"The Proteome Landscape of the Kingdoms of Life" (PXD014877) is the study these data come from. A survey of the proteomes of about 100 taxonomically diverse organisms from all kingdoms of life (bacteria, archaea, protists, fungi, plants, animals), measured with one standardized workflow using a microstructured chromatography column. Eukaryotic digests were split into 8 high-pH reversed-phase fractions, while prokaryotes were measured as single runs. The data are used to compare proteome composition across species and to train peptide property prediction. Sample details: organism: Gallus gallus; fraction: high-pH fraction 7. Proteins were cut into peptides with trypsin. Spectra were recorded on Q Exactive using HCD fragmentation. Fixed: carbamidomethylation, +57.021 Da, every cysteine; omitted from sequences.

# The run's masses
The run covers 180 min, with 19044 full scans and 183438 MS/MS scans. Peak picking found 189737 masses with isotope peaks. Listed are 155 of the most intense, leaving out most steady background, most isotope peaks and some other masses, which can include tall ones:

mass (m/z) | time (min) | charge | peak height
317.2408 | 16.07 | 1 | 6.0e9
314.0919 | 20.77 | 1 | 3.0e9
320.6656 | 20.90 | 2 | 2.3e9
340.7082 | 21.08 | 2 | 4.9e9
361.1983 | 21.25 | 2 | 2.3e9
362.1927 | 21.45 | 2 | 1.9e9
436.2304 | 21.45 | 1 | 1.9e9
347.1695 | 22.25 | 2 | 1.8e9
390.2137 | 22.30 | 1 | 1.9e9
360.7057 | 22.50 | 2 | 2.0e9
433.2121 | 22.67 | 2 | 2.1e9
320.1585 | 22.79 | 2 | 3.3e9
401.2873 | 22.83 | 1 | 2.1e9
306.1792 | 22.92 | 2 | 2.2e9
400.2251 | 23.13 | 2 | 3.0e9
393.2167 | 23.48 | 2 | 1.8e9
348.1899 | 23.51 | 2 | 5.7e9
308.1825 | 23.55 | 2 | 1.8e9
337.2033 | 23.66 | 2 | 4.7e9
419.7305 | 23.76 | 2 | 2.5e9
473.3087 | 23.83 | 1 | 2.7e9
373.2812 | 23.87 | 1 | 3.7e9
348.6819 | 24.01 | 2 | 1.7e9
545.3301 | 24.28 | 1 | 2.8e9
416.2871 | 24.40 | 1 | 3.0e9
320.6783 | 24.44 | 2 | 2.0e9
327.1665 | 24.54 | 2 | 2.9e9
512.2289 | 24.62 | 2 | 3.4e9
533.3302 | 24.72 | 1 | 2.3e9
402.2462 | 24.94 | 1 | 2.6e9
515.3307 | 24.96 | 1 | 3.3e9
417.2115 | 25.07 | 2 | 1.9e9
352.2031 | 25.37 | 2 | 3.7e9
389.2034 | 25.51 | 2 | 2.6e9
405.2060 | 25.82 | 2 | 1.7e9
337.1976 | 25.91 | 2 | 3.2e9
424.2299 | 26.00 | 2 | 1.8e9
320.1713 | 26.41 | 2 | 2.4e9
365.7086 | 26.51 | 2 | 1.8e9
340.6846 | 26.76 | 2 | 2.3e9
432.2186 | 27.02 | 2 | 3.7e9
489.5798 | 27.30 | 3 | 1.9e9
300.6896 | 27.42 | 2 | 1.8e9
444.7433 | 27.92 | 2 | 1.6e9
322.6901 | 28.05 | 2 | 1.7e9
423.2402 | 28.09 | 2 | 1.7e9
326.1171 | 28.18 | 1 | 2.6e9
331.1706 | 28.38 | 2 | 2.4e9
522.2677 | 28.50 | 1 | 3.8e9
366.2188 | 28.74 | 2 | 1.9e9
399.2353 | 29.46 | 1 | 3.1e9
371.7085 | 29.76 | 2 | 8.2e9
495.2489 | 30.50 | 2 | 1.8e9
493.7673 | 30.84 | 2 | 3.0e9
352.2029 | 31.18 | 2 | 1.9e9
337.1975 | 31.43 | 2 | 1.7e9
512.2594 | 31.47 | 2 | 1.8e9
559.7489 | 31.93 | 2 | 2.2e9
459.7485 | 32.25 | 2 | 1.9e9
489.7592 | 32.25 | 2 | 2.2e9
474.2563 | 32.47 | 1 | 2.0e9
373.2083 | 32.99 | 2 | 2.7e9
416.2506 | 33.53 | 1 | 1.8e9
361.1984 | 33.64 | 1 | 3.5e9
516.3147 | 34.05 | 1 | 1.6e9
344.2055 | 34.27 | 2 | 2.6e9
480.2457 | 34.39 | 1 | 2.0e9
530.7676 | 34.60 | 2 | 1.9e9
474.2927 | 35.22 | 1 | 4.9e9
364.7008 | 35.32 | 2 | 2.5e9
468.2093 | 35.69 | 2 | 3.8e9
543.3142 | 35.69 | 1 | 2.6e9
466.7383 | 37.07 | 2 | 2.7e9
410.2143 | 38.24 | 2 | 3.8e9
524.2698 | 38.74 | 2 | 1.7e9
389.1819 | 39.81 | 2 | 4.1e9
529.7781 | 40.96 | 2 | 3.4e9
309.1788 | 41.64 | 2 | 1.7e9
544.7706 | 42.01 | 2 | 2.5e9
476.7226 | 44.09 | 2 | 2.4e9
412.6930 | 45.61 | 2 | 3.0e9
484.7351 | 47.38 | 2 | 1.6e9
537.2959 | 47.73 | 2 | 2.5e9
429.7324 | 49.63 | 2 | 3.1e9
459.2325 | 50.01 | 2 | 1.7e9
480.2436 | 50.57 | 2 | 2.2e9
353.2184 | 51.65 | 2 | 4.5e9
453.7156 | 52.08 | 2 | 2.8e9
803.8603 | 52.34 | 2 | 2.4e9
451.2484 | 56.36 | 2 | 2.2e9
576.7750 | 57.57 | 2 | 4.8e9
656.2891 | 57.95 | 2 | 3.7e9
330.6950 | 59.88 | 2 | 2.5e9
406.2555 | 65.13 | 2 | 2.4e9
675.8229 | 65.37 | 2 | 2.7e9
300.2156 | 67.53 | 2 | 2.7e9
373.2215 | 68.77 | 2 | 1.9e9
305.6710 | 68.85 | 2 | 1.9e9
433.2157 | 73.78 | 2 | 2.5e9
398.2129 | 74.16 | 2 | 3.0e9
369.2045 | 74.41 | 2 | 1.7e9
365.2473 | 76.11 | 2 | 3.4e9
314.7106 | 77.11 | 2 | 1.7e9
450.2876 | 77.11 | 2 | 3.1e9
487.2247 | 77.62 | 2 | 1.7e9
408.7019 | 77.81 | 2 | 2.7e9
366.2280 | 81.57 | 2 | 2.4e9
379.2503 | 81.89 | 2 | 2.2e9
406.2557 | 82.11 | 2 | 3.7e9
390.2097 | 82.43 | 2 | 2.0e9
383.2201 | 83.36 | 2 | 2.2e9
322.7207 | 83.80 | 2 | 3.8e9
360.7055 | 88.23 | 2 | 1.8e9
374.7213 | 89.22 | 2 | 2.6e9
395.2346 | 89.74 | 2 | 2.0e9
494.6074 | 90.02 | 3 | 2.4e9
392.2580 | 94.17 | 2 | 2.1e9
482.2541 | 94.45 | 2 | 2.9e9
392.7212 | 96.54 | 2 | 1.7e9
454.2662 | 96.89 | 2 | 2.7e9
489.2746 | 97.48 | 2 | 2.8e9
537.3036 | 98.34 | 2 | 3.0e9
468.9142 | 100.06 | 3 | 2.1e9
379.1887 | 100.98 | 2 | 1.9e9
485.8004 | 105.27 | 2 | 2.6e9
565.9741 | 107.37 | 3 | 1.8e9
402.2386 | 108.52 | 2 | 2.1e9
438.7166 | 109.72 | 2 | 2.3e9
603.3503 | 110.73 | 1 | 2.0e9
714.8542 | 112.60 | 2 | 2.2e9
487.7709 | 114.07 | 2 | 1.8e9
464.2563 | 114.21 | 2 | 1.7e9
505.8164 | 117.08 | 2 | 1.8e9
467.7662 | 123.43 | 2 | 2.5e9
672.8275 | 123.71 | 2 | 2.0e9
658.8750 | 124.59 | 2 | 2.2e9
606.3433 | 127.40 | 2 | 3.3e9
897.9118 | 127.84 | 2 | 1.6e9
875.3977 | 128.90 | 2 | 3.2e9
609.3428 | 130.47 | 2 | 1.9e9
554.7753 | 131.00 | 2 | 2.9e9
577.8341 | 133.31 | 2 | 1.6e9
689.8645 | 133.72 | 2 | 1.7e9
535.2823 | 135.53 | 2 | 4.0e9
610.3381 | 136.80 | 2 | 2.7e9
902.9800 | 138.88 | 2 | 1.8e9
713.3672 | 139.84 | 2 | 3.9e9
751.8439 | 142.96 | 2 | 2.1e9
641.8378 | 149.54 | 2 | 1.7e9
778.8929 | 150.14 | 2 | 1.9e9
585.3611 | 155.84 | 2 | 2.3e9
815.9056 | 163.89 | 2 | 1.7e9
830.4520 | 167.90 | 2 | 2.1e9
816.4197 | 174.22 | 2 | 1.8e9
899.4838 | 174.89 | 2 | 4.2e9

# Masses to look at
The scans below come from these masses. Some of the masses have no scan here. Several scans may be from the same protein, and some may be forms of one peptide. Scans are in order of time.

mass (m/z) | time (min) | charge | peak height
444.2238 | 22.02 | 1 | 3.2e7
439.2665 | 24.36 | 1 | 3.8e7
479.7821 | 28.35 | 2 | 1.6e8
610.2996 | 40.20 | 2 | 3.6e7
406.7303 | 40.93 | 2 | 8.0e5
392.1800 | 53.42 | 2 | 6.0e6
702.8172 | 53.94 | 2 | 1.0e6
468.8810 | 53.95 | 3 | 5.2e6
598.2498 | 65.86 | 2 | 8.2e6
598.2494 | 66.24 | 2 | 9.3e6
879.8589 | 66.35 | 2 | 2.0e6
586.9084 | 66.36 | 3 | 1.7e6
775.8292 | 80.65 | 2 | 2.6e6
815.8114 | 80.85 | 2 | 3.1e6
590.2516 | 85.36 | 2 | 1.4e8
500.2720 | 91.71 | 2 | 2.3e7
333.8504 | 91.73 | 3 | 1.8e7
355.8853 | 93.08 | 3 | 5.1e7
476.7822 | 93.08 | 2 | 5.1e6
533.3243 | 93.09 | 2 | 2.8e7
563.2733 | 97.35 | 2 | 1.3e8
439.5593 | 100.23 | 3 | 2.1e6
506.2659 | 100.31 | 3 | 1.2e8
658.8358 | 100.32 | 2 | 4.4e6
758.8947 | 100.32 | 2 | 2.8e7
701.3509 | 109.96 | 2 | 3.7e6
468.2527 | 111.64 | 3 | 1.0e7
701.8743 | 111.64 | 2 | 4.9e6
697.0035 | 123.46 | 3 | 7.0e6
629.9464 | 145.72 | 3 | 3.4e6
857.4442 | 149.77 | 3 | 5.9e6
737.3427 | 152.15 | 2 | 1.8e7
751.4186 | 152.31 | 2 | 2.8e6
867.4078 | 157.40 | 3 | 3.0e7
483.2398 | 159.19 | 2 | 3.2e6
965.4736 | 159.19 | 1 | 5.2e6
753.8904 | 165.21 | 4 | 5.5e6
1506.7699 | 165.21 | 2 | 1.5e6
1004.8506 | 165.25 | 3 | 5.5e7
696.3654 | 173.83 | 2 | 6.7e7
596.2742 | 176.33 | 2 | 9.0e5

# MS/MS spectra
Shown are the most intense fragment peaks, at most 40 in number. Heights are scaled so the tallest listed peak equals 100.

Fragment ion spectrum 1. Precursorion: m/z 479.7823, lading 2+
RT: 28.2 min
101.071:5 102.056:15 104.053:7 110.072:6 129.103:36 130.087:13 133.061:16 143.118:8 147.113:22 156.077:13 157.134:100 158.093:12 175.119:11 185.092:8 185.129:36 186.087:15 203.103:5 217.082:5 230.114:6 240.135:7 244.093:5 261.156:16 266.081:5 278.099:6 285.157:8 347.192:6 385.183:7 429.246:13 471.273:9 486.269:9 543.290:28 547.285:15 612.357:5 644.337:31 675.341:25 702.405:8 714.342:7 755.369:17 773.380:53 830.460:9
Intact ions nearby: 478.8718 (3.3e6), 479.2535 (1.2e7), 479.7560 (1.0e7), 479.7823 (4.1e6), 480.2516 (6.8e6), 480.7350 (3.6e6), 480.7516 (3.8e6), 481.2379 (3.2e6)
Fragment assignments: y(1)-18 at 129.10 | y(1) at 147.11 | immonium E at 102.06 | y(1)-17 at 130.09 | y(7) at 830.46 | precursor-17^2+ at 471.27 | y(6) at 702.41 | b(2)-17 at 240.14 | y(3) at 347.19 | immonium Q at 101.07
First choice: KQEIIAEK, 80%
Probable co-eluting peptide: AIETGGPAGGK (2+), giving b(2) at 185.13 | y(3) at 261.16 | y(5) at 429.25 | y(6) at 486.27 | y(7) at 543.29 | y(8) at 644.34 | y(9) at 773.38

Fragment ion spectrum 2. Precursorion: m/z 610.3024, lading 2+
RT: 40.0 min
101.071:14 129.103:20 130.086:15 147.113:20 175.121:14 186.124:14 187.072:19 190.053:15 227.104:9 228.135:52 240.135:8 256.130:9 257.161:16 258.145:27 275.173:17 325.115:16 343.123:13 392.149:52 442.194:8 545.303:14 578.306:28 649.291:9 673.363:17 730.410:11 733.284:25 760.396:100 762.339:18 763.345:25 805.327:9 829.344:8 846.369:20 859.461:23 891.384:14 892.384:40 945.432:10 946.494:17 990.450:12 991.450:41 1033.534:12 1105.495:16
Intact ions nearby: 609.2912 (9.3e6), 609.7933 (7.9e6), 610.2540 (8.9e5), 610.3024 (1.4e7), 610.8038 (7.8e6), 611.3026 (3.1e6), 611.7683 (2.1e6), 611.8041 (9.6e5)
Fragment assignments: y(6) at 760.40 | y(7) at 859.46 | b(2) at 187.07 | y(5) at 673.36 | y(8) at 946.49 | y(4) at 545.30 | y(1) at 175.12 | immonium Q at 101.07 | b(4)-18 at 343.12 | y(9) at 1033.53 | b(5)-18 at 442.19
First choice: ADSSVSQEQLR, 90%

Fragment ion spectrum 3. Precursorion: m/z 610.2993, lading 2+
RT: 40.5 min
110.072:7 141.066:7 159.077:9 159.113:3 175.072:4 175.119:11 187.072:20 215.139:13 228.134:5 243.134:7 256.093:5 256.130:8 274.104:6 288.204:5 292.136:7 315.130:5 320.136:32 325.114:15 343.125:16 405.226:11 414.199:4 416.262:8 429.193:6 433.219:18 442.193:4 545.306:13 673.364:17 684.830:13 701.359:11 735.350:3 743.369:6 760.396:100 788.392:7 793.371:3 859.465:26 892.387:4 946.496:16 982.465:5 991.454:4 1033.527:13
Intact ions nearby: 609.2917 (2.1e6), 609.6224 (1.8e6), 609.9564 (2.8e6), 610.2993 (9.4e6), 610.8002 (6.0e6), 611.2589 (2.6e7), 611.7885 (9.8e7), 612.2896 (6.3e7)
Same precursor as scan 2. The peaks in common include scan 2's b(2), y(1), y(4), y(5), y(6), y(7), y(8) and y(9).
Fragment assignments: y(6) at 760.40 | y(7) at 859.47 | b(2) at 187.07 | y(5) at 673.36 | b(4)-18 at 343.13 | y(8) at 946.50 | y(9) at 1033.53 | y(4) at 545.31 | y(1) at 175.12 | a(2) at 159.08 | y(3) at 416.26 | b(3) at 274.10 | y(6)-17 at 743.37 | y(2) at 288.20 | b(3)-18 at 256.09 | b(5)-18 at 442.19 | int SS at 175.07
First choice: ADSSVSQEQLR, 99%

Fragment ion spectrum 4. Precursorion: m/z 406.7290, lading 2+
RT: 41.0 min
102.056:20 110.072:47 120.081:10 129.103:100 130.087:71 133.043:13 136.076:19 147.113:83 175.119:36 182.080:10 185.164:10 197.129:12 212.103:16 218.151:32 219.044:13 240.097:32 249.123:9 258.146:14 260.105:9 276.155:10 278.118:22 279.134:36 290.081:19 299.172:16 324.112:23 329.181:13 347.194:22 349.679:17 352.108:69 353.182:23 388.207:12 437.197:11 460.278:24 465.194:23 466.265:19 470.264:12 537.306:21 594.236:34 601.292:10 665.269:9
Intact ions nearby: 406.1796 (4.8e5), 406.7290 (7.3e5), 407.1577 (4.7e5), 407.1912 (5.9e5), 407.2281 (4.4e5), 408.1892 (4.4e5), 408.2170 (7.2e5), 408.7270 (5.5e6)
Fragment assignments: y(1)-18 at 129.10 | y(1) at 147.11 | y(1)-17 at 130.09 | b(2) at 240.10 | y(4) at 460.28 | b(3) at 353.18 | y(3) at 347.19 | b(5) at 537.31 | immonium E at 102.06 | b(4) at 466.27 | a(2) at 212.10 | y(2)-18 at 258.15 | y(3)-18 at 329.18 | y(2) at 276.16
First choice: QE[-18.0106]IIAEK, 80%

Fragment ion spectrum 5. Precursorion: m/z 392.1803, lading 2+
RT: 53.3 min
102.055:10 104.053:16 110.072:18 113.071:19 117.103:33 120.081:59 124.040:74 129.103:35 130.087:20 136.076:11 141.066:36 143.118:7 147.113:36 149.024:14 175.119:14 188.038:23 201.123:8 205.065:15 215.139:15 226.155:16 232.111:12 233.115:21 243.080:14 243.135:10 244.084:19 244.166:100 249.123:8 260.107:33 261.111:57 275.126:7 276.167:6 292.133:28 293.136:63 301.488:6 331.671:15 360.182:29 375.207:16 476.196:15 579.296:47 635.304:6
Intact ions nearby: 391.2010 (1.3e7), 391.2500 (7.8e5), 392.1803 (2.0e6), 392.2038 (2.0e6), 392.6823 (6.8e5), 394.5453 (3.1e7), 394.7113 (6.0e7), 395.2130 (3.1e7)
Fragment assignments: y(2) at 244.17 | immonium F at 120.08 | y(5) at 579.30 | y(1) at 147.11 | b(2)-64 at 141.07 | y(1)-18 at 129.10 | precursor-64^2+ at 360.18 | y(1)-17 at 130.09 | y(2)-18 at 226.16 | immonium M at 104.05 | y(3) at 375.21 | b(5)-64 at 476.20 | b(2) at 205.07
First choice: GM[+15.9949]GFMPK, 99%

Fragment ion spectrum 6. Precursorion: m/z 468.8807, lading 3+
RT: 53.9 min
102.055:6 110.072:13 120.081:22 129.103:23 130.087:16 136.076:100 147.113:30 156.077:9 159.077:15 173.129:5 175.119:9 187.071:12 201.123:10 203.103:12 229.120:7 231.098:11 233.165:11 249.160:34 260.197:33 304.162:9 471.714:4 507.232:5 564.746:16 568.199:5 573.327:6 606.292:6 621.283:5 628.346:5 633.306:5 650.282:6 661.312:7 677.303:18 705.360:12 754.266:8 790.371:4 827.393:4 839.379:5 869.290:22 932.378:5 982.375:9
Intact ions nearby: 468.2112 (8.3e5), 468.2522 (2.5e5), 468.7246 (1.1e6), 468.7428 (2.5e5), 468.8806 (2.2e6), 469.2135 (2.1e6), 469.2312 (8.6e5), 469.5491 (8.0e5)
Fragment assignments: immonium Y at 136.08 | a(2) at 249.16 | y(2) at 260.20 | y(1) at 147.11 | y(1)-18 at 129.10 | y(10)^2+ at 564.75 | y(1)-17 at 130.09 | int DA-28 at 159.08 | immonium H at 110.07 | int DA at 187.07 | int LD-28 at 201.12 | int LD at 229.12 | immonium E at 102.06 | y(11)^2+ at 621.28 | y(9)^2+ at 507.23 | y(5) at 633.31 | y(7) at 827.39 | y(8)^2+ at 471.71
First choice: YLDAN[+0.9840]GHEEDIK, 98%

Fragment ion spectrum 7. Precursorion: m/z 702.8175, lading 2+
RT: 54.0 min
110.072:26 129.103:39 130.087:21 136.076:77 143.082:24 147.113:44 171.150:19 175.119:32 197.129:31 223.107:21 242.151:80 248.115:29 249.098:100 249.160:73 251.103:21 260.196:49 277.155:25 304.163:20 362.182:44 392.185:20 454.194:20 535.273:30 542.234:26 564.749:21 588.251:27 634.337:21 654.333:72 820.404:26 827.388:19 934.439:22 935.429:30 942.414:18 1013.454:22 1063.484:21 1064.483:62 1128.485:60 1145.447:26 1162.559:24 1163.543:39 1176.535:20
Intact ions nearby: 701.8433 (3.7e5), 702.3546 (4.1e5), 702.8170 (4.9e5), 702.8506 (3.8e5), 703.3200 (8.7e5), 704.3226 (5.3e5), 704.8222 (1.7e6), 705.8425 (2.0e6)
The same neutral mass as scan 6, at another charge and at about the same time. Recurring here: that scan's y(1), y(2), y(7) and y(10)^2+.
Fragment assignments: immonium Y at 136.08 | a(2) at 249.16 | y(10) at 1128.49 | y(2) at 260.20 | y(1) at 147.11 | y(1)-18 at 129.10 | immonium H at 110.07 | b(10) at 1145.45 | b(2) at 277.16 | y(9) at 1013.45 | y(10)^2+ at 564.75 | y(1)-17 at 130.09 | b(3) at 392.19 | y(7) at 827.39 | y(8) at 942.41
First choice: YLDAN[+0.9840]GHEEDIK, 99%

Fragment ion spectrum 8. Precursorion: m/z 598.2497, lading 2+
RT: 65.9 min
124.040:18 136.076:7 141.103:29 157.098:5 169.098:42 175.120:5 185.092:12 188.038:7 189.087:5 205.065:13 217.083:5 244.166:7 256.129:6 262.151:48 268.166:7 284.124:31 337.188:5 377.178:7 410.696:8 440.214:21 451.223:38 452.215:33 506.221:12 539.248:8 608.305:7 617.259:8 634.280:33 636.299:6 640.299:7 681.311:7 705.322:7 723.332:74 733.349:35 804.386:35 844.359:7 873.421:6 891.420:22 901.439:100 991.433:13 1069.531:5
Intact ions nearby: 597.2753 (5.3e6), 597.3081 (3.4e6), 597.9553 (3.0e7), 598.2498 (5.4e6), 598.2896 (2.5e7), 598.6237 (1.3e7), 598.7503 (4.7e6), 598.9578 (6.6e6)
Fragment assignments: b(2) at 205.07 | y(7) at 991.43 | y(2) at 244.17 | immonium Y at 136.08 | y(6) at 844.36 | y(5) at 681.31
First choice: GM[+15.9949]FYNCYPK, 75%

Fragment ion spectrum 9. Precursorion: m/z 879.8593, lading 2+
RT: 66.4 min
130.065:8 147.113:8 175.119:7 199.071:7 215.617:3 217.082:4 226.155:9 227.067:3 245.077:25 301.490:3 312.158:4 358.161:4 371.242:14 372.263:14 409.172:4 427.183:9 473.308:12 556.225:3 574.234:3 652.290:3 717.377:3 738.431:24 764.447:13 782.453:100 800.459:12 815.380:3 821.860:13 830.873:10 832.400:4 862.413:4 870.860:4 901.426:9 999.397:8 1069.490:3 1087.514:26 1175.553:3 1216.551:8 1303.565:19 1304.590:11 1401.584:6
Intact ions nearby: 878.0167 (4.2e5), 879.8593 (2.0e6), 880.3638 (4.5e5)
Fragment assignments: y(9)-98 at 1087.51 | b(2) at 245.08 | y(11)-98 at 1303.57 | y(3) at 372.26 | y(4) at 473.31 | precursor-98^2+ at 830.87 | int PK at 226.16 | y(8)-98 at 901.43 | b(4)-18 at 427.18 | y(8) at 999.40 | y(1) at 147.11 | y(10)-98 at 1216.55 | y(11) at 1401.58 | a(2) at 217.08 | b(3) at 358.16 | y(7) at 832.40 | precursor-18^2+ at 870.86 | b(5) at 574.23 | y(11)-98^2+ at 652.29 | y(6) at 717.38 | b(2)-18 at 227.07 | y(7)-17 at 815.38 | b(5)-18 at 556.23
First choice: EDISEWS[+79.9663]DEDTPKK, 99%

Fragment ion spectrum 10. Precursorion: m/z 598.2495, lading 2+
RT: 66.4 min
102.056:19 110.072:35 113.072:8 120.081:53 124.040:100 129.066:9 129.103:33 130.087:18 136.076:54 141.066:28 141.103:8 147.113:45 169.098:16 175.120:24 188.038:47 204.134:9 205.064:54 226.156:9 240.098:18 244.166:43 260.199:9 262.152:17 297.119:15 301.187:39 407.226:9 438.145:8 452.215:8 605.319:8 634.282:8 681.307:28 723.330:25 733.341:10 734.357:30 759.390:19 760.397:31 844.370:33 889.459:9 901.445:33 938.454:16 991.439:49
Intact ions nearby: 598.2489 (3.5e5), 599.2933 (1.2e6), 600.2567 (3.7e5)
Fragment assignments: immonium Y at 136.08 | b(2) at 205.06 | immonium F at 120.08 | y(7) at 991.44 | y(1) at 147.11 | y(2) at 244.17 | y(1)-18 at 129.10 | y(6) at 844.37 | y(5) at 681.31 | b(2)-64 at 141.07 | y(1)-17 at 130.09 | y(3) at 407.23 | y(2)-18 at 226.16 | int YNC at 438.15
First choice: GM[+15.9949]FYNCYPK, 99%

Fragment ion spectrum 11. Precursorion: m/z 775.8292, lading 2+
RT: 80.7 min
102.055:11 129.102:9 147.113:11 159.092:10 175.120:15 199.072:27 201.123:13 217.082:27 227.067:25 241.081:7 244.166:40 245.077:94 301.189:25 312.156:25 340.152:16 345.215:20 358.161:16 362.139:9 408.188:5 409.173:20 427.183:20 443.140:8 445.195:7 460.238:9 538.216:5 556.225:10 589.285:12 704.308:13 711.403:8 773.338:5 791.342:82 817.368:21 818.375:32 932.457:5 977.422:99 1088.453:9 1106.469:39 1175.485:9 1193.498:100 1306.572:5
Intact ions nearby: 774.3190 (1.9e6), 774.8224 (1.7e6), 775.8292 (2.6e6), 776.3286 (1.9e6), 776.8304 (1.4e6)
Relative to scan 9, this peptide measures about 208.06 Da lighter. Recurring here: scan 9's b(2), b(3) and y(1). Shifted by that mass: that scan's y(8) to 791.34 (y(7) here), y(11) to 1193.50 (y(10) here).
Fragment assignments: y(10) at 1193.50 | y(8) at 977.42 | b(2) at 245.08 | y(7) at 791.34 | y(2) at 244.17 | y(9) at 1106.47 | a(2) at 217.08 | b(2)-18 at 227.07 | b(4)-18 at 427.18 | y(3) at 345.22 | b(3) at 358.16 | b(3)-18 at 340.15 | int IS at 201.12 | y(6) at 704.31 | y(5) at 589.29 | a(1) at 102.06 | y(1) at 147.11 | immonium W at 159.09 | b(5)-18 at 556.23 | y(4) at 460.24 | y(10)-18 at 1175.49 | y(1)-18 at 129.10 | y(9)-18 at 1088.45 | b(4) at 445.20 | y(7)-18 at 773.34 | y(11) at 1306.57
First choice: EDISEWSDEDTPK, 99%

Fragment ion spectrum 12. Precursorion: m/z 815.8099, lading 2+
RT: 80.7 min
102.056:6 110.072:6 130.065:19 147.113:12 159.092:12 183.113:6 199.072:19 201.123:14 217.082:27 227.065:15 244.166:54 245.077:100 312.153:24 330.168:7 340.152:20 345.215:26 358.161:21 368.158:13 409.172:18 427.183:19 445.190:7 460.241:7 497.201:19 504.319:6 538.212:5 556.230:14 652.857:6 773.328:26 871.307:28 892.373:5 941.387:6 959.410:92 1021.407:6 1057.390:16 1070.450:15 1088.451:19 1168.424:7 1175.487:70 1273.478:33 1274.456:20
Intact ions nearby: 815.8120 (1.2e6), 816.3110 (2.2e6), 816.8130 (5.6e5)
Compared with scan 11, this peptide measures about 79.96 Da heavier. Recurring here: scan 11's b(2), b(3), b(4), y(1), y(2), y(3) and y(4). Moved by the same mass: that scan's y(7) to 871.31, y(8) to 1057.39, y(10) to 1273.48.
Fragment assignments: b(2) at 245.08 | y(8)-98 at 959.41 | y(10)-98 at 1175.49 | y(2) at 244.17 | y(10) at 1273.48 | y(7) at 871.31 | a(2) at 217.08 | y(3) at 345.22 | y(7)-98 at 773.33 | b(3) at 358.16 | b(3)-18 at 340.15 | b(4)-18 at 427.18 | y(9)-98 at 1088.45 | y(8) at 1057.39 | b(2)-18 at 227.07 | b(5)-18 at 556.23 | int IS at 201.12 | y(1) at 147.11 | immonium W at 159.09 | y(9)-18 at 1168.42 | y(4) at 460.24 | a(3) at 330.17 | b(4) at 445.19 | a(1) at 102.06 | int IS-18 at 183.11
First choice: EDISEWS[+79.9663]DEDTPK, 95%

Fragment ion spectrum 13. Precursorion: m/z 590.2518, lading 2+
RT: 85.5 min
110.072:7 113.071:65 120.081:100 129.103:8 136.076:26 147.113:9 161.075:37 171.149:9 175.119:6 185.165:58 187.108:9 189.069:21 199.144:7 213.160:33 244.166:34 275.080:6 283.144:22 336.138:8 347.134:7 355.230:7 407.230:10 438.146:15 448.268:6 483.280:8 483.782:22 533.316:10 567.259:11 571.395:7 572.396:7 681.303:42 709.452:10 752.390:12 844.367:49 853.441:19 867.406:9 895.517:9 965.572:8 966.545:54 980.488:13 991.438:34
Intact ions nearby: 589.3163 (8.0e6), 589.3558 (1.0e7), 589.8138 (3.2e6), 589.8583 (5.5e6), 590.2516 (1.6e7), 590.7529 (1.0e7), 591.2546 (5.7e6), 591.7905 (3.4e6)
Against scan 10, the neutral mass is about 16.00 Da lighter. Shared peaks include scan 10's y(1), y(2), y(3), y(5), y(6) and y(7). Moved by the same mass: that scan's b(2) to 189.07.
Fragment assignments: immonium F at 120.08 | y(6) at 844.37 | y(5) at 681.30 | a(2) at 161.08 | y(7) at 991.44 | y(2) at 244.17 | immonium Y at 136.08 | b(2) at 189.07 | int YNC at 438.15 | y(4) at 567.26 | y(3) at 407.23 | y(1) at 147.11 | b(3) at 336.14 | y(1)-18 at 129.10 | int NC at 275.08
First choice: GMFYNCYPK, 99%

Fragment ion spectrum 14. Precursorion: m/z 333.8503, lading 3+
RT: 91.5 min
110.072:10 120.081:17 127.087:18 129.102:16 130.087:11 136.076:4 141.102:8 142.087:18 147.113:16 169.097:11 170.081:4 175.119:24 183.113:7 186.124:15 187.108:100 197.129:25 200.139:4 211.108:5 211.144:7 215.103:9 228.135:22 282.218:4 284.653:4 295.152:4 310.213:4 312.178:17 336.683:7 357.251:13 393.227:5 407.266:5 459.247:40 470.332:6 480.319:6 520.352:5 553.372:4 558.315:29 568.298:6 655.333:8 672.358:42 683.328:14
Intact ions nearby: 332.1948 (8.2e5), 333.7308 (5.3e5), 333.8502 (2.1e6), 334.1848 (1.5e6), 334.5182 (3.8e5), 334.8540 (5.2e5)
Fragment assignments: a(2) at 187.11 | y(5) at 672.36 | y(3) at 459.25 | y(4) at 558.32 | y(1) at 175.12 | int IN at 228.14 | immonium F at 120.08 | y(2) at 312.18 | immonium H at 110.07 | b(2) at 215.10 | y(5)-17 at 655.33 | y(5)^2+ at 336.68 | y(6)^2+ at 393.23 | int IN-28 at 200.14 | y(2)-17 at 295.15
First choice: DVINVFHR, 99%

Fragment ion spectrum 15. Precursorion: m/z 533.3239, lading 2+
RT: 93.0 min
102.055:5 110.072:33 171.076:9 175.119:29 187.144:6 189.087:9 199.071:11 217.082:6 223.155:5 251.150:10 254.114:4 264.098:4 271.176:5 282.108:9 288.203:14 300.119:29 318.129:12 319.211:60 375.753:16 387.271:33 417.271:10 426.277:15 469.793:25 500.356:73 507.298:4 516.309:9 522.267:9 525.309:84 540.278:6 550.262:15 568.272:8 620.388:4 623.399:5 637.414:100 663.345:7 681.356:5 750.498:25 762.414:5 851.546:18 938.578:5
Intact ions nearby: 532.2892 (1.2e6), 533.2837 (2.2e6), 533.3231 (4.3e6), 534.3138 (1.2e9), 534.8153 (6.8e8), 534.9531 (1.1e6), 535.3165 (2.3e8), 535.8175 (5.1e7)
Fragment assignments: y(5) at 637.41 | y(4) at 500.36 | y(5)^2+ at 319.21 | immonium H at 110.07 | y(1) at 175.12 | y(6) at 750.50 | y(6)^2+ at 375.75 | y(2) at 288.20 | int LH at 251.15 | y(2)-17 at 271.18 | int LH-28 at 223.16 | y(5)-17 at 620.39
First choice: SDILHVILR, 85%

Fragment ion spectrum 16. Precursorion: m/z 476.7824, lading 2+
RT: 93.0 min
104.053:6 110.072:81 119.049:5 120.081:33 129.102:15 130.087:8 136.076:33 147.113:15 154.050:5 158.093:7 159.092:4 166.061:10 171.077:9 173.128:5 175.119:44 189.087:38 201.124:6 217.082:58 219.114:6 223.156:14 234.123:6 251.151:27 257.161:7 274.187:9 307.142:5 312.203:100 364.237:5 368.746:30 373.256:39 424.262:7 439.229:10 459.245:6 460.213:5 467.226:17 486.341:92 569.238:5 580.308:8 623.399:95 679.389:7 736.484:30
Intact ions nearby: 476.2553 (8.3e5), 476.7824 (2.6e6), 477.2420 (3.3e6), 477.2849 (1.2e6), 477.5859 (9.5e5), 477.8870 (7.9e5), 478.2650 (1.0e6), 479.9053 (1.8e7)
Fragment assignments: y(5)^2+ at 312.20 | y(5) at 623.40 | y(4) at 486.34 | immonium H at 110.07 | b(2) at 217.08 | y(1) at 175.12 | y(3) at 373.26 | a(2) at 189.09 | y(6) at 736.48 | y(6)^2+ at 368.75 | int IH at 251.15 | b(4) at 467.23 | int IH-28 at 223.16 | a(4) at 439.23 | y(2) at 274.19 | b(5) at 580.31 | y(1)-17 at 158.09 | y(7)-18^2+ at 424.26 | y(2)-17 at 257.16 | int IHL at 364.24
First choice: SEIHLVVR, 99%

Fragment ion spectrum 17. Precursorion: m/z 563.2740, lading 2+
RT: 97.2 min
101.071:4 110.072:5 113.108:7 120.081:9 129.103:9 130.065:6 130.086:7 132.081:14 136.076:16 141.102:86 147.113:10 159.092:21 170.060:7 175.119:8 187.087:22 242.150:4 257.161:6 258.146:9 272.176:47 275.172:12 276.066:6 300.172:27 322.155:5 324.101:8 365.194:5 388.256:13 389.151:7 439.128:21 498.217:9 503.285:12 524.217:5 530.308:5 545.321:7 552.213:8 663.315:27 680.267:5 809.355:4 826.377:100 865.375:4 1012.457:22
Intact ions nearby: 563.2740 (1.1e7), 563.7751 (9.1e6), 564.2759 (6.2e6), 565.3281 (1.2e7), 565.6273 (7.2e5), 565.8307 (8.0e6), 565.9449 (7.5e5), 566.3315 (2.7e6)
Fragment assignments: y(6) at 826.38 | a(2) at 272.18 | y(5) at 663.32 | b(2) at 300.17 | y(7) at 1012.46 | immonium W at 159.09 | int YCD at 439.13 | immonium Y at 136.08 | y(3) at 388.26 | y(4) at 503.29 | y(2) at 275.17 | y(1) at 147.11 | y(7)-17^2+ at 498.22 | y(2)-17 at 258.15 | y(1)-18 at 129.10 | int YC at 324.10 | int YCDL at 552.21 | y(1)-17 at 130.09 | int CDL at 389.15 | y(2)-18 at 257.16 | int CD at 276.07 | y(6)-17 at 809.36 | int LQ at 242.15 | immonium Q at 101.07
First choice: LWYCDLQK, 99%

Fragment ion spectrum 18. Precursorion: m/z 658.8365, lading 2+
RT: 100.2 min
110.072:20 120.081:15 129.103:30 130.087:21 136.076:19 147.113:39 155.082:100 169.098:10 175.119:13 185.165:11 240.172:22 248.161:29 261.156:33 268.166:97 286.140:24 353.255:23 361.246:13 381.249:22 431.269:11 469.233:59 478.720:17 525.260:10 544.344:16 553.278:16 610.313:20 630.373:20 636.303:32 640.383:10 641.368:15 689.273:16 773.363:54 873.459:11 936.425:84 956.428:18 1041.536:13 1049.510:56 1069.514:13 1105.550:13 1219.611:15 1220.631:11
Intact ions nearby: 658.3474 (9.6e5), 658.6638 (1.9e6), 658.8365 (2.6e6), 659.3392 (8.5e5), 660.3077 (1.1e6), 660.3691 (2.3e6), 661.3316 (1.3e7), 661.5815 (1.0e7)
Fragment assignments: b(2) at 155.08 | b(3) at 268.17 | y(7) at 936.43 | y(8) at 1049.51 | y(6) at 773.36 | y(1) at 147.11 | y(5) at 636.30 | y(1)-18 at 129.10 | y(2) at 248.16 | a(4) at 353.26 | b(4) at 381.25 | a(3) at 240.17 | y(1)-17 at 130.09 | immonium H at 110.07 | y(10)^2+ at 610.31 | immonium Y at 136.08 | b(8) at 956.43 | b(8)^2+ at 478.72 | y(10) at 1219.61 | b(9) at 1069.51 | y(3) at 361.25 | y(8)^2+ at 525.26
First choice: PGIIYHCDLTK, 99%

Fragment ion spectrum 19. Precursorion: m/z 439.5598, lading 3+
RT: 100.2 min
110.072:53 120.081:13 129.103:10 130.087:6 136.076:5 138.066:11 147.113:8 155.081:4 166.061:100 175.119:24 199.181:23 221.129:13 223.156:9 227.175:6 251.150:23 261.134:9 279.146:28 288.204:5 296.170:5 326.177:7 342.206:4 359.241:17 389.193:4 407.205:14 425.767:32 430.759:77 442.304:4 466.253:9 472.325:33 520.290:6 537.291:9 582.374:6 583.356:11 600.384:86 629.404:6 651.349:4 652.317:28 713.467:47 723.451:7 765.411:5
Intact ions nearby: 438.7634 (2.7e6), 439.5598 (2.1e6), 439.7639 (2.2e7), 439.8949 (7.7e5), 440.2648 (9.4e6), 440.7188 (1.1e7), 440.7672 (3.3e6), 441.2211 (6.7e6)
Fragment assignments: no assignments
First choice: unknown

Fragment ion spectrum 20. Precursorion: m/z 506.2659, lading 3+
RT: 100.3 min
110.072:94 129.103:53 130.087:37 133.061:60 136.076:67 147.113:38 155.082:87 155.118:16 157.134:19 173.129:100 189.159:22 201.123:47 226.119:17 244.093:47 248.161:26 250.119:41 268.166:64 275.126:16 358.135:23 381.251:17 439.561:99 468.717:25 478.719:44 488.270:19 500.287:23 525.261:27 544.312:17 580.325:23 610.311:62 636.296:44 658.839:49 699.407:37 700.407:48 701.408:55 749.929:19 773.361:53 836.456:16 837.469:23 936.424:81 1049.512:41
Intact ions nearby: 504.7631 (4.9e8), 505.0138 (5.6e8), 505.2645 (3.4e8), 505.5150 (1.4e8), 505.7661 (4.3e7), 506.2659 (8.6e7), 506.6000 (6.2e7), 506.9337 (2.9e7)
Compared with scan 18, the neutral mass is about 200.12 Da heavier. Shared peaks include scan 18's y(1), y(2), y(5), y(6), y(7), y(8), y(8)^2+ and y(10)^2+.
Fragment assignments: a(2) at 173.13 | y(11)^3+ at 439.56 | immonium H at 110.07 | int PG at 155.08 | y(7) at 936.42 | immonium Y at 136.08 | int PGI at 268.17 | y(10)^2+ at 610.31 | y(1)-18 at 129.10 | y(6) at 773.36 | y(11)^2+ at 658.84 | b(2) at 201.12 | y(5) at 636.30 | y(8) at 1049.51 | y(1) at 147.11 | y(1)-17 at 130.09 | y(8)^2+ at 525.26 | y(2) at 248.16 | y(7)^2+ at 468.72 | int PGII at 381.25 | int PGIIY at 544.31
First choice: LSPGIIYHCDLTK, 99%

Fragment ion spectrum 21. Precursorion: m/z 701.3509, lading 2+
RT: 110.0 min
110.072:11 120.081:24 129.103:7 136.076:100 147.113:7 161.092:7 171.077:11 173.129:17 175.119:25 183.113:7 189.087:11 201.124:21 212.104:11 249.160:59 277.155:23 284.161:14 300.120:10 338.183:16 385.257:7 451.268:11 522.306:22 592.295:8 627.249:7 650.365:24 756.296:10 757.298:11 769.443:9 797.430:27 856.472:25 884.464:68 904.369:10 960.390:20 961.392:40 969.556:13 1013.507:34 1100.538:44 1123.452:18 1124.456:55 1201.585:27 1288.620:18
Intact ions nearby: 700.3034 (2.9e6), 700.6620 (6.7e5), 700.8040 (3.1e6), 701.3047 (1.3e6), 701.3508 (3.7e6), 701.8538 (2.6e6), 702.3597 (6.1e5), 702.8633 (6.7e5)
Fragment assignments: immonium Y at 136.08 | y(7) at 884.46 | int LY-28 at 249.16 | y(9) at 1100.54 | y(8) at 1013.51 | y(6) at 797.43 | y(10) at 1201.59 | y(1) at 175.12 | y(5) at 650.37 | immonium F at 120.08 | int LY at 277.16 | y(4) at 522.31 | b(2) at 201.12 | y(11) at 1288.62 | a(2) at 173.13 | y(2) at 338.18 | b(3)-18 at 284.16 | int ST at 189.09 | int ST-18 at 171.08 | y(3) at 451.27 | y(10)-18^2+ at 592.30 | int ST-28 at 161.09 | b(2)-18 at 183.11
First choice: LSTSESFQALYR, 99%

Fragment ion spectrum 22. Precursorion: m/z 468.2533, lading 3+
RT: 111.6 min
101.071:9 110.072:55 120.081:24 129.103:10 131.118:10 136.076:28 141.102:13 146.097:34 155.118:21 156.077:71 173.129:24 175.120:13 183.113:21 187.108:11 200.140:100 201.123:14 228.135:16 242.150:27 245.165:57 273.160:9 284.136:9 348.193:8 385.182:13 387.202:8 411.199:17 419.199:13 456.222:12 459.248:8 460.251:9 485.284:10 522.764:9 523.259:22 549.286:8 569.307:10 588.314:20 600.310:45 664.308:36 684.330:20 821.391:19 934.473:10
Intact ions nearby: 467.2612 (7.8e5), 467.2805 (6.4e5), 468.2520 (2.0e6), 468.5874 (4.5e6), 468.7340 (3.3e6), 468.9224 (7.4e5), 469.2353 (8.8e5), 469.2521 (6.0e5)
Fragment assignments: a(2) at 200.14 | y(1) at 156.08 | immonium H at 110.07 | int LQ at 242.15 | y(10)-17^2+ at 523.26 | y(7) at 684.33 | y(11)^2+ at 588.31 | y(8) at 821.39 | y(8)^2+ at 411.20 | b(2) at 228.14 | y(4) at 385.18 | y(5) at 456.22 | y(9) at 934.47 | y(6) at 569.31 | y(10)-18^2+ at 522.76 | y(3) at 284.14 | immonium Q at 101.07
First choice: NILQLHDLATGAH, 99%

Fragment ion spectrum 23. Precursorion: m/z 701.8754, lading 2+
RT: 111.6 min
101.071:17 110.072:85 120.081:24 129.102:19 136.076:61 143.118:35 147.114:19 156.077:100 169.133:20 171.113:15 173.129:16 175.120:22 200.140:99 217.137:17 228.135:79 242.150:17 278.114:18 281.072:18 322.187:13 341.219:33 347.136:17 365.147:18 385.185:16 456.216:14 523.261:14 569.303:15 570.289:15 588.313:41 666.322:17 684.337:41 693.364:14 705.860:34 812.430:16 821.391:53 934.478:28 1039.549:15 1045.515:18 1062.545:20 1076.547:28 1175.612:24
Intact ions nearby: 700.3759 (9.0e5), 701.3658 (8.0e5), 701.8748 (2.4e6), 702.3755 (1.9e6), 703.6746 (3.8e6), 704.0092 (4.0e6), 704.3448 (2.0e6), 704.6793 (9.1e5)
The same neutral mass as scan 22, at another charge and at about the same time. The peaks in common include scan 22's y(1), y(4), y(5), y(6), y(7), y(8), y(9) and y(11)^2+.
Fragment assignments: y(1) at 156.08 | a(2) at 200.14 | immonium H at 110.07 | b(2) at 228.14 | y(8) at 821.39 | y(11)^2+ at 588.31 | y(7) at 684.34 | b(3) at 341.22 | y(9) at 934.48 | y(11) at 1175.61 | y(10) at 1062.55 | y(10)-17 at 1045.52 | int LQ at 242.15 | y(7)-18 at 666.32 | immonium Q at 101.07 | y(4) at 385.19 | y(6) at 569.30 | y(10)-17^2+ at 523.26 | y(5) at 456.22 | precursor-17^2+ at 693.36
First choice: NILQLHDLATGAH, 99%

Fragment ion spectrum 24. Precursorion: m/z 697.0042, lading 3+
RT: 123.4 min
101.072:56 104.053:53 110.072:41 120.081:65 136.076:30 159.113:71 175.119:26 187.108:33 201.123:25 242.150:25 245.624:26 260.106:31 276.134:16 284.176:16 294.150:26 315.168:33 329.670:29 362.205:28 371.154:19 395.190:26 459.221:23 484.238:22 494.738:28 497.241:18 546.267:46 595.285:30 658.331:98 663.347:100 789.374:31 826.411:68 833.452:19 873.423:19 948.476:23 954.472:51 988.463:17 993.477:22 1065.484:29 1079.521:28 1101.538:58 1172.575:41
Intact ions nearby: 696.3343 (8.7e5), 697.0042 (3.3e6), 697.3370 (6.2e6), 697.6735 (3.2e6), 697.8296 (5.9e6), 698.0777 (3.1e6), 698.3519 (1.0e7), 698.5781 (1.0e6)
Fragment assignments: y(5) at 663.35 | b(7) at 658.33 | y(6) at 826.41 | immonium F at 120.08 | y(8) at 1101.54 | immonium Q at 101.07 | immonium M at 104.05 | y(7) at 954.47 | y(9) at 1172.58 | immonium H at 110.07 | b(8) at 789.37 | int MQ at 260.11 | immonium Y at 136.08 | b(7)^2+ at 329.67 | b(10)^2+ at 494.74 | b(6)^2+ at 294.15 | b(5)^2+ at 245.62 | y(1) at 175.12 | b(8)^2+ at 395.19 | b(9)^2+ at 459.22 | b(10) at 988.46 | int FQ at 276.13
First choice: HSAPPPAMQAFQYPEVYR, 99%

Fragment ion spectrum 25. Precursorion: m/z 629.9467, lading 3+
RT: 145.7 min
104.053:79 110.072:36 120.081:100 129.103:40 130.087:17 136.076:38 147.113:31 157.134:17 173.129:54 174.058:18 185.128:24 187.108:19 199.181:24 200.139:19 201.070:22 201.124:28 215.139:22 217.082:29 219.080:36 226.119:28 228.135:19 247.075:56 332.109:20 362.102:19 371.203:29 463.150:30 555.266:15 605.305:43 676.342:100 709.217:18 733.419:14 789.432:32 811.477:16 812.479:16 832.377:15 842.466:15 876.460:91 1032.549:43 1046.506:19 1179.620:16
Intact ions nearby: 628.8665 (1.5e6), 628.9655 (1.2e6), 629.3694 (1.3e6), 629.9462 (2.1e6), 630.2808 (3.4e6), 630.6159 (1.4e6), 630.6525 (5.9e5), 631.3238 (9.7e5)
Fragment assignments: immonium F at 120.08 | y(6) at 676.34 | y(8) at 876.46 | immonium M at 104.05 | b(2) at 247.08 | int SI-28 at 173.13 | y(10) at 1032.55 | y(5) at 605.31 | y(1)-18 at 129.10 | immonium H at 110.07 | a(2) at 219.08 | y(7) at 789.43 | y(1) at 147.11 | b(4) at 463.15 | int DT at 217.08 | y(3) at 371.20 | int SI at 201.12 | int IA at 185.13 | int DTD at 332.11 | int VS at 187.11 | int DMD at 362.10 | b(6) at 709.22 | int IA-28 at 157.13 | y(1)-17 at 130.09 | y(11) at 1179.62
First choice: MDTDMDFGVSIASFHSK, 99%

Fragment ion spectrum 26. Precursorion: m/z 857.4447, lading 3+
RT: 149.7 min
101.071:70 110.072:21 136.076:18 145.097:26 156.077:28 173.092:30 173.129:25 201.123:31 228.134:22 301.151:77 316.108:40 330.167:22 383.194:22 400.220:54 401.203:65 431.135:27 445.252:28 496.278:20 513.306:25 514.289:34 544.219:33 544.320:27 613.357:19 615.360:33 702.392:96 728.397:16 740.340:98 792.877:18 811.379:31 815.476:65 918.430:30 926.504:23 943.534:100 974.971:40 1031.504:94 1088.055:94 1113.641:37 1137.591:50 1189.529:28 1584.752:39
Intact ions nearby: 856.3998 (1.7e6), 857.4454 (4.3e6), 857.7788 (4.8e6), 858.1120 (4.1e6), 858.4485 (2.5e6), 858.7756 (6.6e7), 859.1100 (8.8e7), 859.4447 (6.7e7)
Fragment assignments: y(9) at 943.53 | y(7) at 702.39 | immonium Q at 101.07 | b(4) at 401.20 | y(8) at 815.48 | int QLSA at 400.22 | y(11) at 1113.64 | b(5) at 514.29 | y(6) at 615.36 | b(2) at 201.12 | y(4) at 445.25 | y(5) at 544.32 | a(2) at 173.13 | b(9) at 926.50 | b(3) at 330.17 | b(4)-18 at 383.19 | b(5)-18 at 496.28 | b(6) at 613.36
First choice: SLEAIVQNASSDNQGIQLSAVQAAR, 99%

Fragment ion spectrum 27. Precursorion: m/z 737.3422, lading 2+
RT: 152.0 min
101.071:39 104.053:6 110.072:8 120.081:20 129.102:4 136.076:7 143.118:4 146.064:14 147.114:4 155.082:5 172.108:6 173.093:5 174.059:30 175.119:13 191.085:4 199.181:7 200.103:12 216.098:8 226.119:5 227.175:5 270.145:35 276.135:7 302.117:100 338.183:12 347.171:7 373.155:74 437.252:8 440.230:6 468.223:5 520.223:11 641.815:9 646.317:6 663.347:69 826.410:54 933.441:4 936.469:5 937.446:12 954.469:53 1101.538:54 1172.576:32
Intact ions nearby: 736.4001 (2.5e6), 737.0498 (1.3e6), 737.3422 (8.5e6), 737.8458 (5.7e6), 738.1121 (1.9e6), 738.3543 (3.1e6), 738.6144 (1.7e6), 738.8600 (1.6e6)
Compared with scan 24, the neutral mass is about 615.32 Da lighter. Shared peaks include scan 24's y(1), y(5), y(6), y(7), y(8) and y(9). Moved by the same mass: scan 24's b(8) to 174.06 (b(1) here).
Fragment assignments: b(2) at 302.12 | b(3) at 373.16 | y(5) at 663.35 | y(6) at 826.41 | y(8) at 1101.54 | y(7) at 954.47 | immonium Q at 101.07 | y(9) at 1172.58 | b(1) at 174.06 | immonium F at 120.08 | a(1) at 146.06 | y(1) at 175.12 | y(7)-17 at 937.45 | int QA at 200.10 | y(2) at 338.18 | b(4) at 520.22 | y(10)-18^2+ at 641.82 | y(3) at 437.25 | int FQ at 276.14 | int QAF at 347.17 | immonium Y at 136.08 | immonium M at 104.05 | y(5)-17 at 646.32 | int QA-28 at 172.11
First choice: [+42.0106]-MQAFQYPEVYR, 99%

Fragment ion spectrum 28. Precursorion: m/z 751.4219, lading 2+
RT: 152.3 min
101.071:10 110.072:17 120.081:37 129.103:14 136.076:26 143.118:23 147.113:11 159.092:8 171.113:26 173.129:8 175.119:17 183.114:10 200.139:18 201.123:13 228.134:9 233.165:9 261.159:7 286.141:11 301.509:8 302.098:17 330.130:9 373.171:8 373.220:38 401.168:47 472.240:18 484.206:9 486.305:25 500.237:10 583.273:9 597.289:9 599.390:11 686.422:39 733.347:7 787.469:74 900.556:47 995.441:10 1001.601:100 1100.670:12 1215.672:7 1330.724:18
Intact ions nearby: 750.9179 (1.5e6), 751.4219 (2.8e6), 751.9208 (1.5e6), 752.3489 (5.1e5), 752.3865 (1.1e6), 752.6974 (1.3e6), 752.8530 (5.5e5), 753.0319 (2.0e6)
Fragment assignments: y(9) at 1001.60 | y(7) at 787.47 | y(8) at 900.56 | b(4) at 401.17 | y(6) at 686.42 | y(3) at 373.22 | b(2) at 171.11 | y(4) at 486.31 | a(2) at 143.12 | a(5) at 472.24 | y(12) at 1330.72 | y(1) at 175.12 | int ADD at 302.10 | int VT at 201.12 | y(10) at 1100.67 | b(3) at 286.14 | y(5) at 599.39 | int VT-18 at 183.11 | b(5) at 500.24 | int DDV at 330.13 | b(6)-18 at 583.27 | a(4) at 373.17 | int VT-28 at 173.13
First choice: VADDVTLTSILPTR picked at isotope +1, 99%

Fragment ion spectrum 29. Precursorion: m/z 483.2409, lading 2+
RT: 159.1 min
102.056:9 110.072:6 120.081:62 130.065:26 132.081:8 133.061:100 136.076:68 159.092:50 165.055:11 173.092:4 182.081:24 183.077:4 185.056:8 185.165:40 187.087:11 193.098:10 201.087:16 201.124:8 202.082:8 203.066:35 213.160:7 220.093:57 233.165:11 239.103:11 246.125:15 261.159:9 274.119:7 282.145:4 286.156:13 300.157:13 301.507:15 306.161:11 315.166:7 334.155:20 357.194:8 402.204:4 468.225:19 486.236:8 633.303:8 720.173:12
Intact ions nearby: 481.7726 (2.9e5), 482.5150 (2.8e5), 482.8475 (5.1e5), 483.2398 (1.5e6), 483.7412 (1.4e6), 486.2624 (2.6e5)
Fragment assignments: y(1) at 133.06 | immonium F at 120.08 | y(2) at 220.09 | immonium W at 159.09 | y(2)-17 at 203.07 | int WF at 334.16 | b(4)-18 at 468.23 | b(2) at 201.09 | b(3) at 300.16 | int VW at 286.16 | int FL-28 at 233.17 | int WF-28 at 306.16 | a(1) at 102.06 | int FL at 261.16 | int LS at 201.12 | b(4) at 486.24 | y(2)-18 at 202.08 | int AVW at 357.19 | b(5) at 633.30 | y(3)-18 at 315.17 | b(2)-18 at 183.08 | a(2) at 173.09 | b(3)-18 at 282.15
First choice: EAVWFLSN, 99%

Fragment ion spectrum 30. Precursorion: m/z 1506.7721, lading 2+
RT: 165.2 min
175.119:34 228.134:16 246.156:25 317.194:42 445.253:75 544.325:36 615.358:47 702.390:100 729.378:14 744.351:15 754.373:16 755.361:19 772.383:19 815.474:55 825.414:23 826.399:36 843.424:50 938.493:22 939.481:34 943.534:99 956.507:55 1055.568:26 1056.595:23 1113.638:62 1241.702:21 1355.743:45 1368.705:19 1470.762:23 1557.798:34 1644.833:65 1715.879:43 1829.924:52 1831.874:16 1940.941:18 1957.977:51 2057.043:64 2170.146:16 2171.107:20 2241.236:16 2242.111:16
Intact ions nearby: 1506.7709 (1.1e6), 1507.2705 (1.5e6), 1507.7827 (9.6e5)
Relative to scan 26, this peptide measures about 442.22 Da heavier. Shared peaks include that scan's y(4), y(5), y(6), y(7), y(8), y(9) and y(11). Shifted by that mass: that scan's b(3) to 772.38 (b(7) here), b(4) to 843.42 (b(8) here), b(5) to 956.51 (b(9) here), b(6) to 1055.57 (b(10) here), b(9) to 1368.71 (b(13) here).
Fragment assignments: y(7) at 702.39 | y(9) at 943.53 | y(4) at 445.25 | y(16) at 1644.83 | y(20) at 2057.04 | y(11) at 1113.64 | y(8) at 815.47 | b(9) at 956.51 | y(18) at 1829.92 | y(19) at 1957.98 | b(8) at 843.42 | y(6) at 615.36 | y(13) at 1355.74 | y(17) at 1715.88 | y(3) at 317.19 | y(5) at 544.33 | b(8)-17 at 826.40 | b(9)-17 at 939.48 | y(15) at 1557.80 | y(1) at 175.12 | b(10) at 1055.57 | y(2) at 246.16 | b(8)-18 at 825.41 | y(14) at 1470.76 | b(9)-18 at 938.49 | y(12) at 1241.70 | b(13) at 1368.71 | b(7) at 772.38 | b(7)-17 at 755.36 | y(19)-17 at 1940.94 | y(21) at 2170.15 | b(2) at 228.13 | b(7)-18 at 754.37
First choice: VQNTSLEAIVQNASSDNQGIQLSAVQAAR, 99%

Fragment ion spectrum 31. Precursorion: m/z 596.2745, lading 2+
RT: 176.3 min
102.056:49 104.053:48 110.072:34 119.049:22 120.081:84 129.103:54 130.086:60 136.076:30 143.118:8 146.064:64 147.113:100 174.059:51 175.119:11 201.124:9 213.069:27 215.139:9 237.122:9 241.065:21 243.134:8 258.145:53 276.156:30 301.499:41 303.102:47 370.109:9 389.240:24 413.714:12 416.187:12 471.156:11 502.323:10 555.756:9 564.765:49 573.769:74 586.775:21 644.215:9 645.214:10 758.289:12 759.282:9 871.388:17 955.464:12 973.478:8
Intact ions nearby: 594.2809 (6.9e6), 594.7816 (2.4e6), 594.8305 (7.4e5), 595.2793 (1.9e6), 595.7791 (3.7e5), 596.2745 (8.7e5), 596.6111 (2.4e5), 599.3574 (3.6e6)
Fragment assignments: no assignments
First choice: no peptide assigned

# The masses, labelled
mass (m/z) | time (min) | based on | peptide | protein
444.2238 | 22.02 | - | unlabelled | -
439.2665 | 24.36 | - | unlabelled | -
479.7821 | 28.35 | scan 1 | KQEIIAEK (uncertain) | CORO1C, if the peptide is right
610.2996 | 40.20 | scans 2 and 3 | ADSSVSQEQLR | PACSIN3
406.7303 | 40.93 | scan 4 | QE[-18.0106]IIAEK (uncertain) | CORO1C, if the peptide is right
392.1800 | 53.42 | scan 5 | GM[+15.9949]GFMPK | CORO1C
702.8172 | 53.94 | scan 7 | YLDAN[+0.9840]GHEEDIK | PACSIN3
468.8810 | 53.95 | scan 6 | YLDAN[+0.9840]GHEEDIK | PACSIN3
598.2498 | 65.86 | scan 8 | GM[+15.9949]FYNCYPK (uncertain) | PREP, if the peptide is right
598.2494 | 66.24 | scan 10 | GM[+15.9949]FYNCYPK | PREP
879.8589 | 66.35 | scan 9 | EDISEWS[+79.9663]DEDTPKK | PACSIN3
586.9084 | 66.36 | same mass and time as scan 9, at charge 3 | EDISEWS[+79.9663]DEDTPKK | PACSIN3
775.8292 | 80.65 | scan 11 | EDISEWSDEDTPK | PACSIN3
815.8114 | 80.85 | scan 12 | EDISEWS[+79.9663]DEDTPK | PACSIN3
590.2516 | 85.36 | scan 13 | GMFYNCYPK | PREP
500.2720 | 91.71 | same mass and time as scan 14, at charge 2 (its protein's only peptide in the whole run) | DVINVFHR | CCNL1 (or a close relative) (rests on one peptide)
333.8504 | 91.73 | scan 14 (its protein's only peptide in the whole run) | DVINVFHR | CCNL1 (or a close relative) (rests on one peptide)
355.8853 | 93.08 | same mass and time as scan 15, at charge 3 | SDILHVILR | -
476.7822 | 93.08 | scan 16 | SEIHLVVR | PACSIN3
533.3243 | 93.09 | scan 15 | SDILHVILR | -
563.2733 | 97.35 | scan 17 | LWYCDLQK | PREP
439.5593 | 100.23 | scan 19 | unlabelled | -
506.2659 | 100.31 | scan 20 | LSPGIIYHCDLTK | PREP
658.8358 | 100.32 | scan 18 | PGIIYHCDLTK | PREP
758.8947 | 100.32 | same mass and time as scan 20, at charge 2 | LSPGIIYHCDLTK | PREP
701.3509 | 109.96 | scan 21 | LSTSESFQALYR | PACSIN3
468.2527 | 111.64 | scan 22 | NILQLHDLATGAH | PREP
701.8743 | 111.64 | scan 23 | NILQLHDLATGAH | PREP
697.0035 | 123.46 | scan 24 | HSAPPPAMQAFQYPEVYR | PREP
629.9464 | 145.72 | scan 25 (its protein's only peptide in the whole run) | MDTDMDFGVSIASFHSK | ZNF414 (rests on one peptide)
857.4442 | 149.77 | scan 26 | SLEAIVQNASSDNQGIQLSAVQAAR | KPNA4
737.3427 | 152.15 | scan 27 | [+42.0106]-MQAFQYPEVYR | PREP
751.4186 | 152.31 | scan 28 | VADDVTLTSILPTR picked at isotope +1 | PACSIN3
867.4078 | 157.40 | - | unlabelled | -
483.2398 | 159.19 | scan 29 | EAVWFLSN | KPNA4 (or a close relative)
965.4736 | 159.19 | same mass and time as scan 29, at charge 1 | EAVWFLSN | KPNA4 (or a close relative)
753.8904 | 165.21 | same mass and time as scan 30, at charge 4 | VQNTSLEAIVQNASSDNQGIQLSAVQAAR | KPNA4
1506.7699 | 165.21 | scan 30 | VQNTSLEAIVQNASSDNQGIQLSAVQAAR | KPNA4
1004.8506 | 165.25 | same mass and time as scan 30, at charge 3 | VQNTSLEAIVQNASSDNQGIQLSAVQAAR | KPNA4
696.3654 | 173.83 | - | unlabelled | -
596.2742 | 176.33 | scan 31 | unlabelled | -

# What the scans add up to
- Scans 2, 3, 6, 7, 9, 11, 12, 16, 21 and 28: 7 peptides of Protein kinase C and casein kinase substrate in neurons 3 (PACSIN3, A0A3Q2TZM7). These scans cover residues 92-99, 176-186, 255-266, 319-332 and 371-396 of its 458 residues.
- Scans 10, 13, 17, 18, 20, 22, 23, 24 and 27: 7 peptides of Prolyl endopeptidase (PREP, A0A8V0YJW4). These scans cover residues 37-54, 236-244, 313-320, 411-423 and 454-466 of its 762 residues. Scan 8 may belong here too.
- Scans 26, 29 and 30: 3 peptides of Importin subunit alpha-3 (KPNA4, O00629, Homo sapiens). These scans cover residues 68-96 and 345-352 of its 521 residues. 1 of the peptides could also come from a close relative.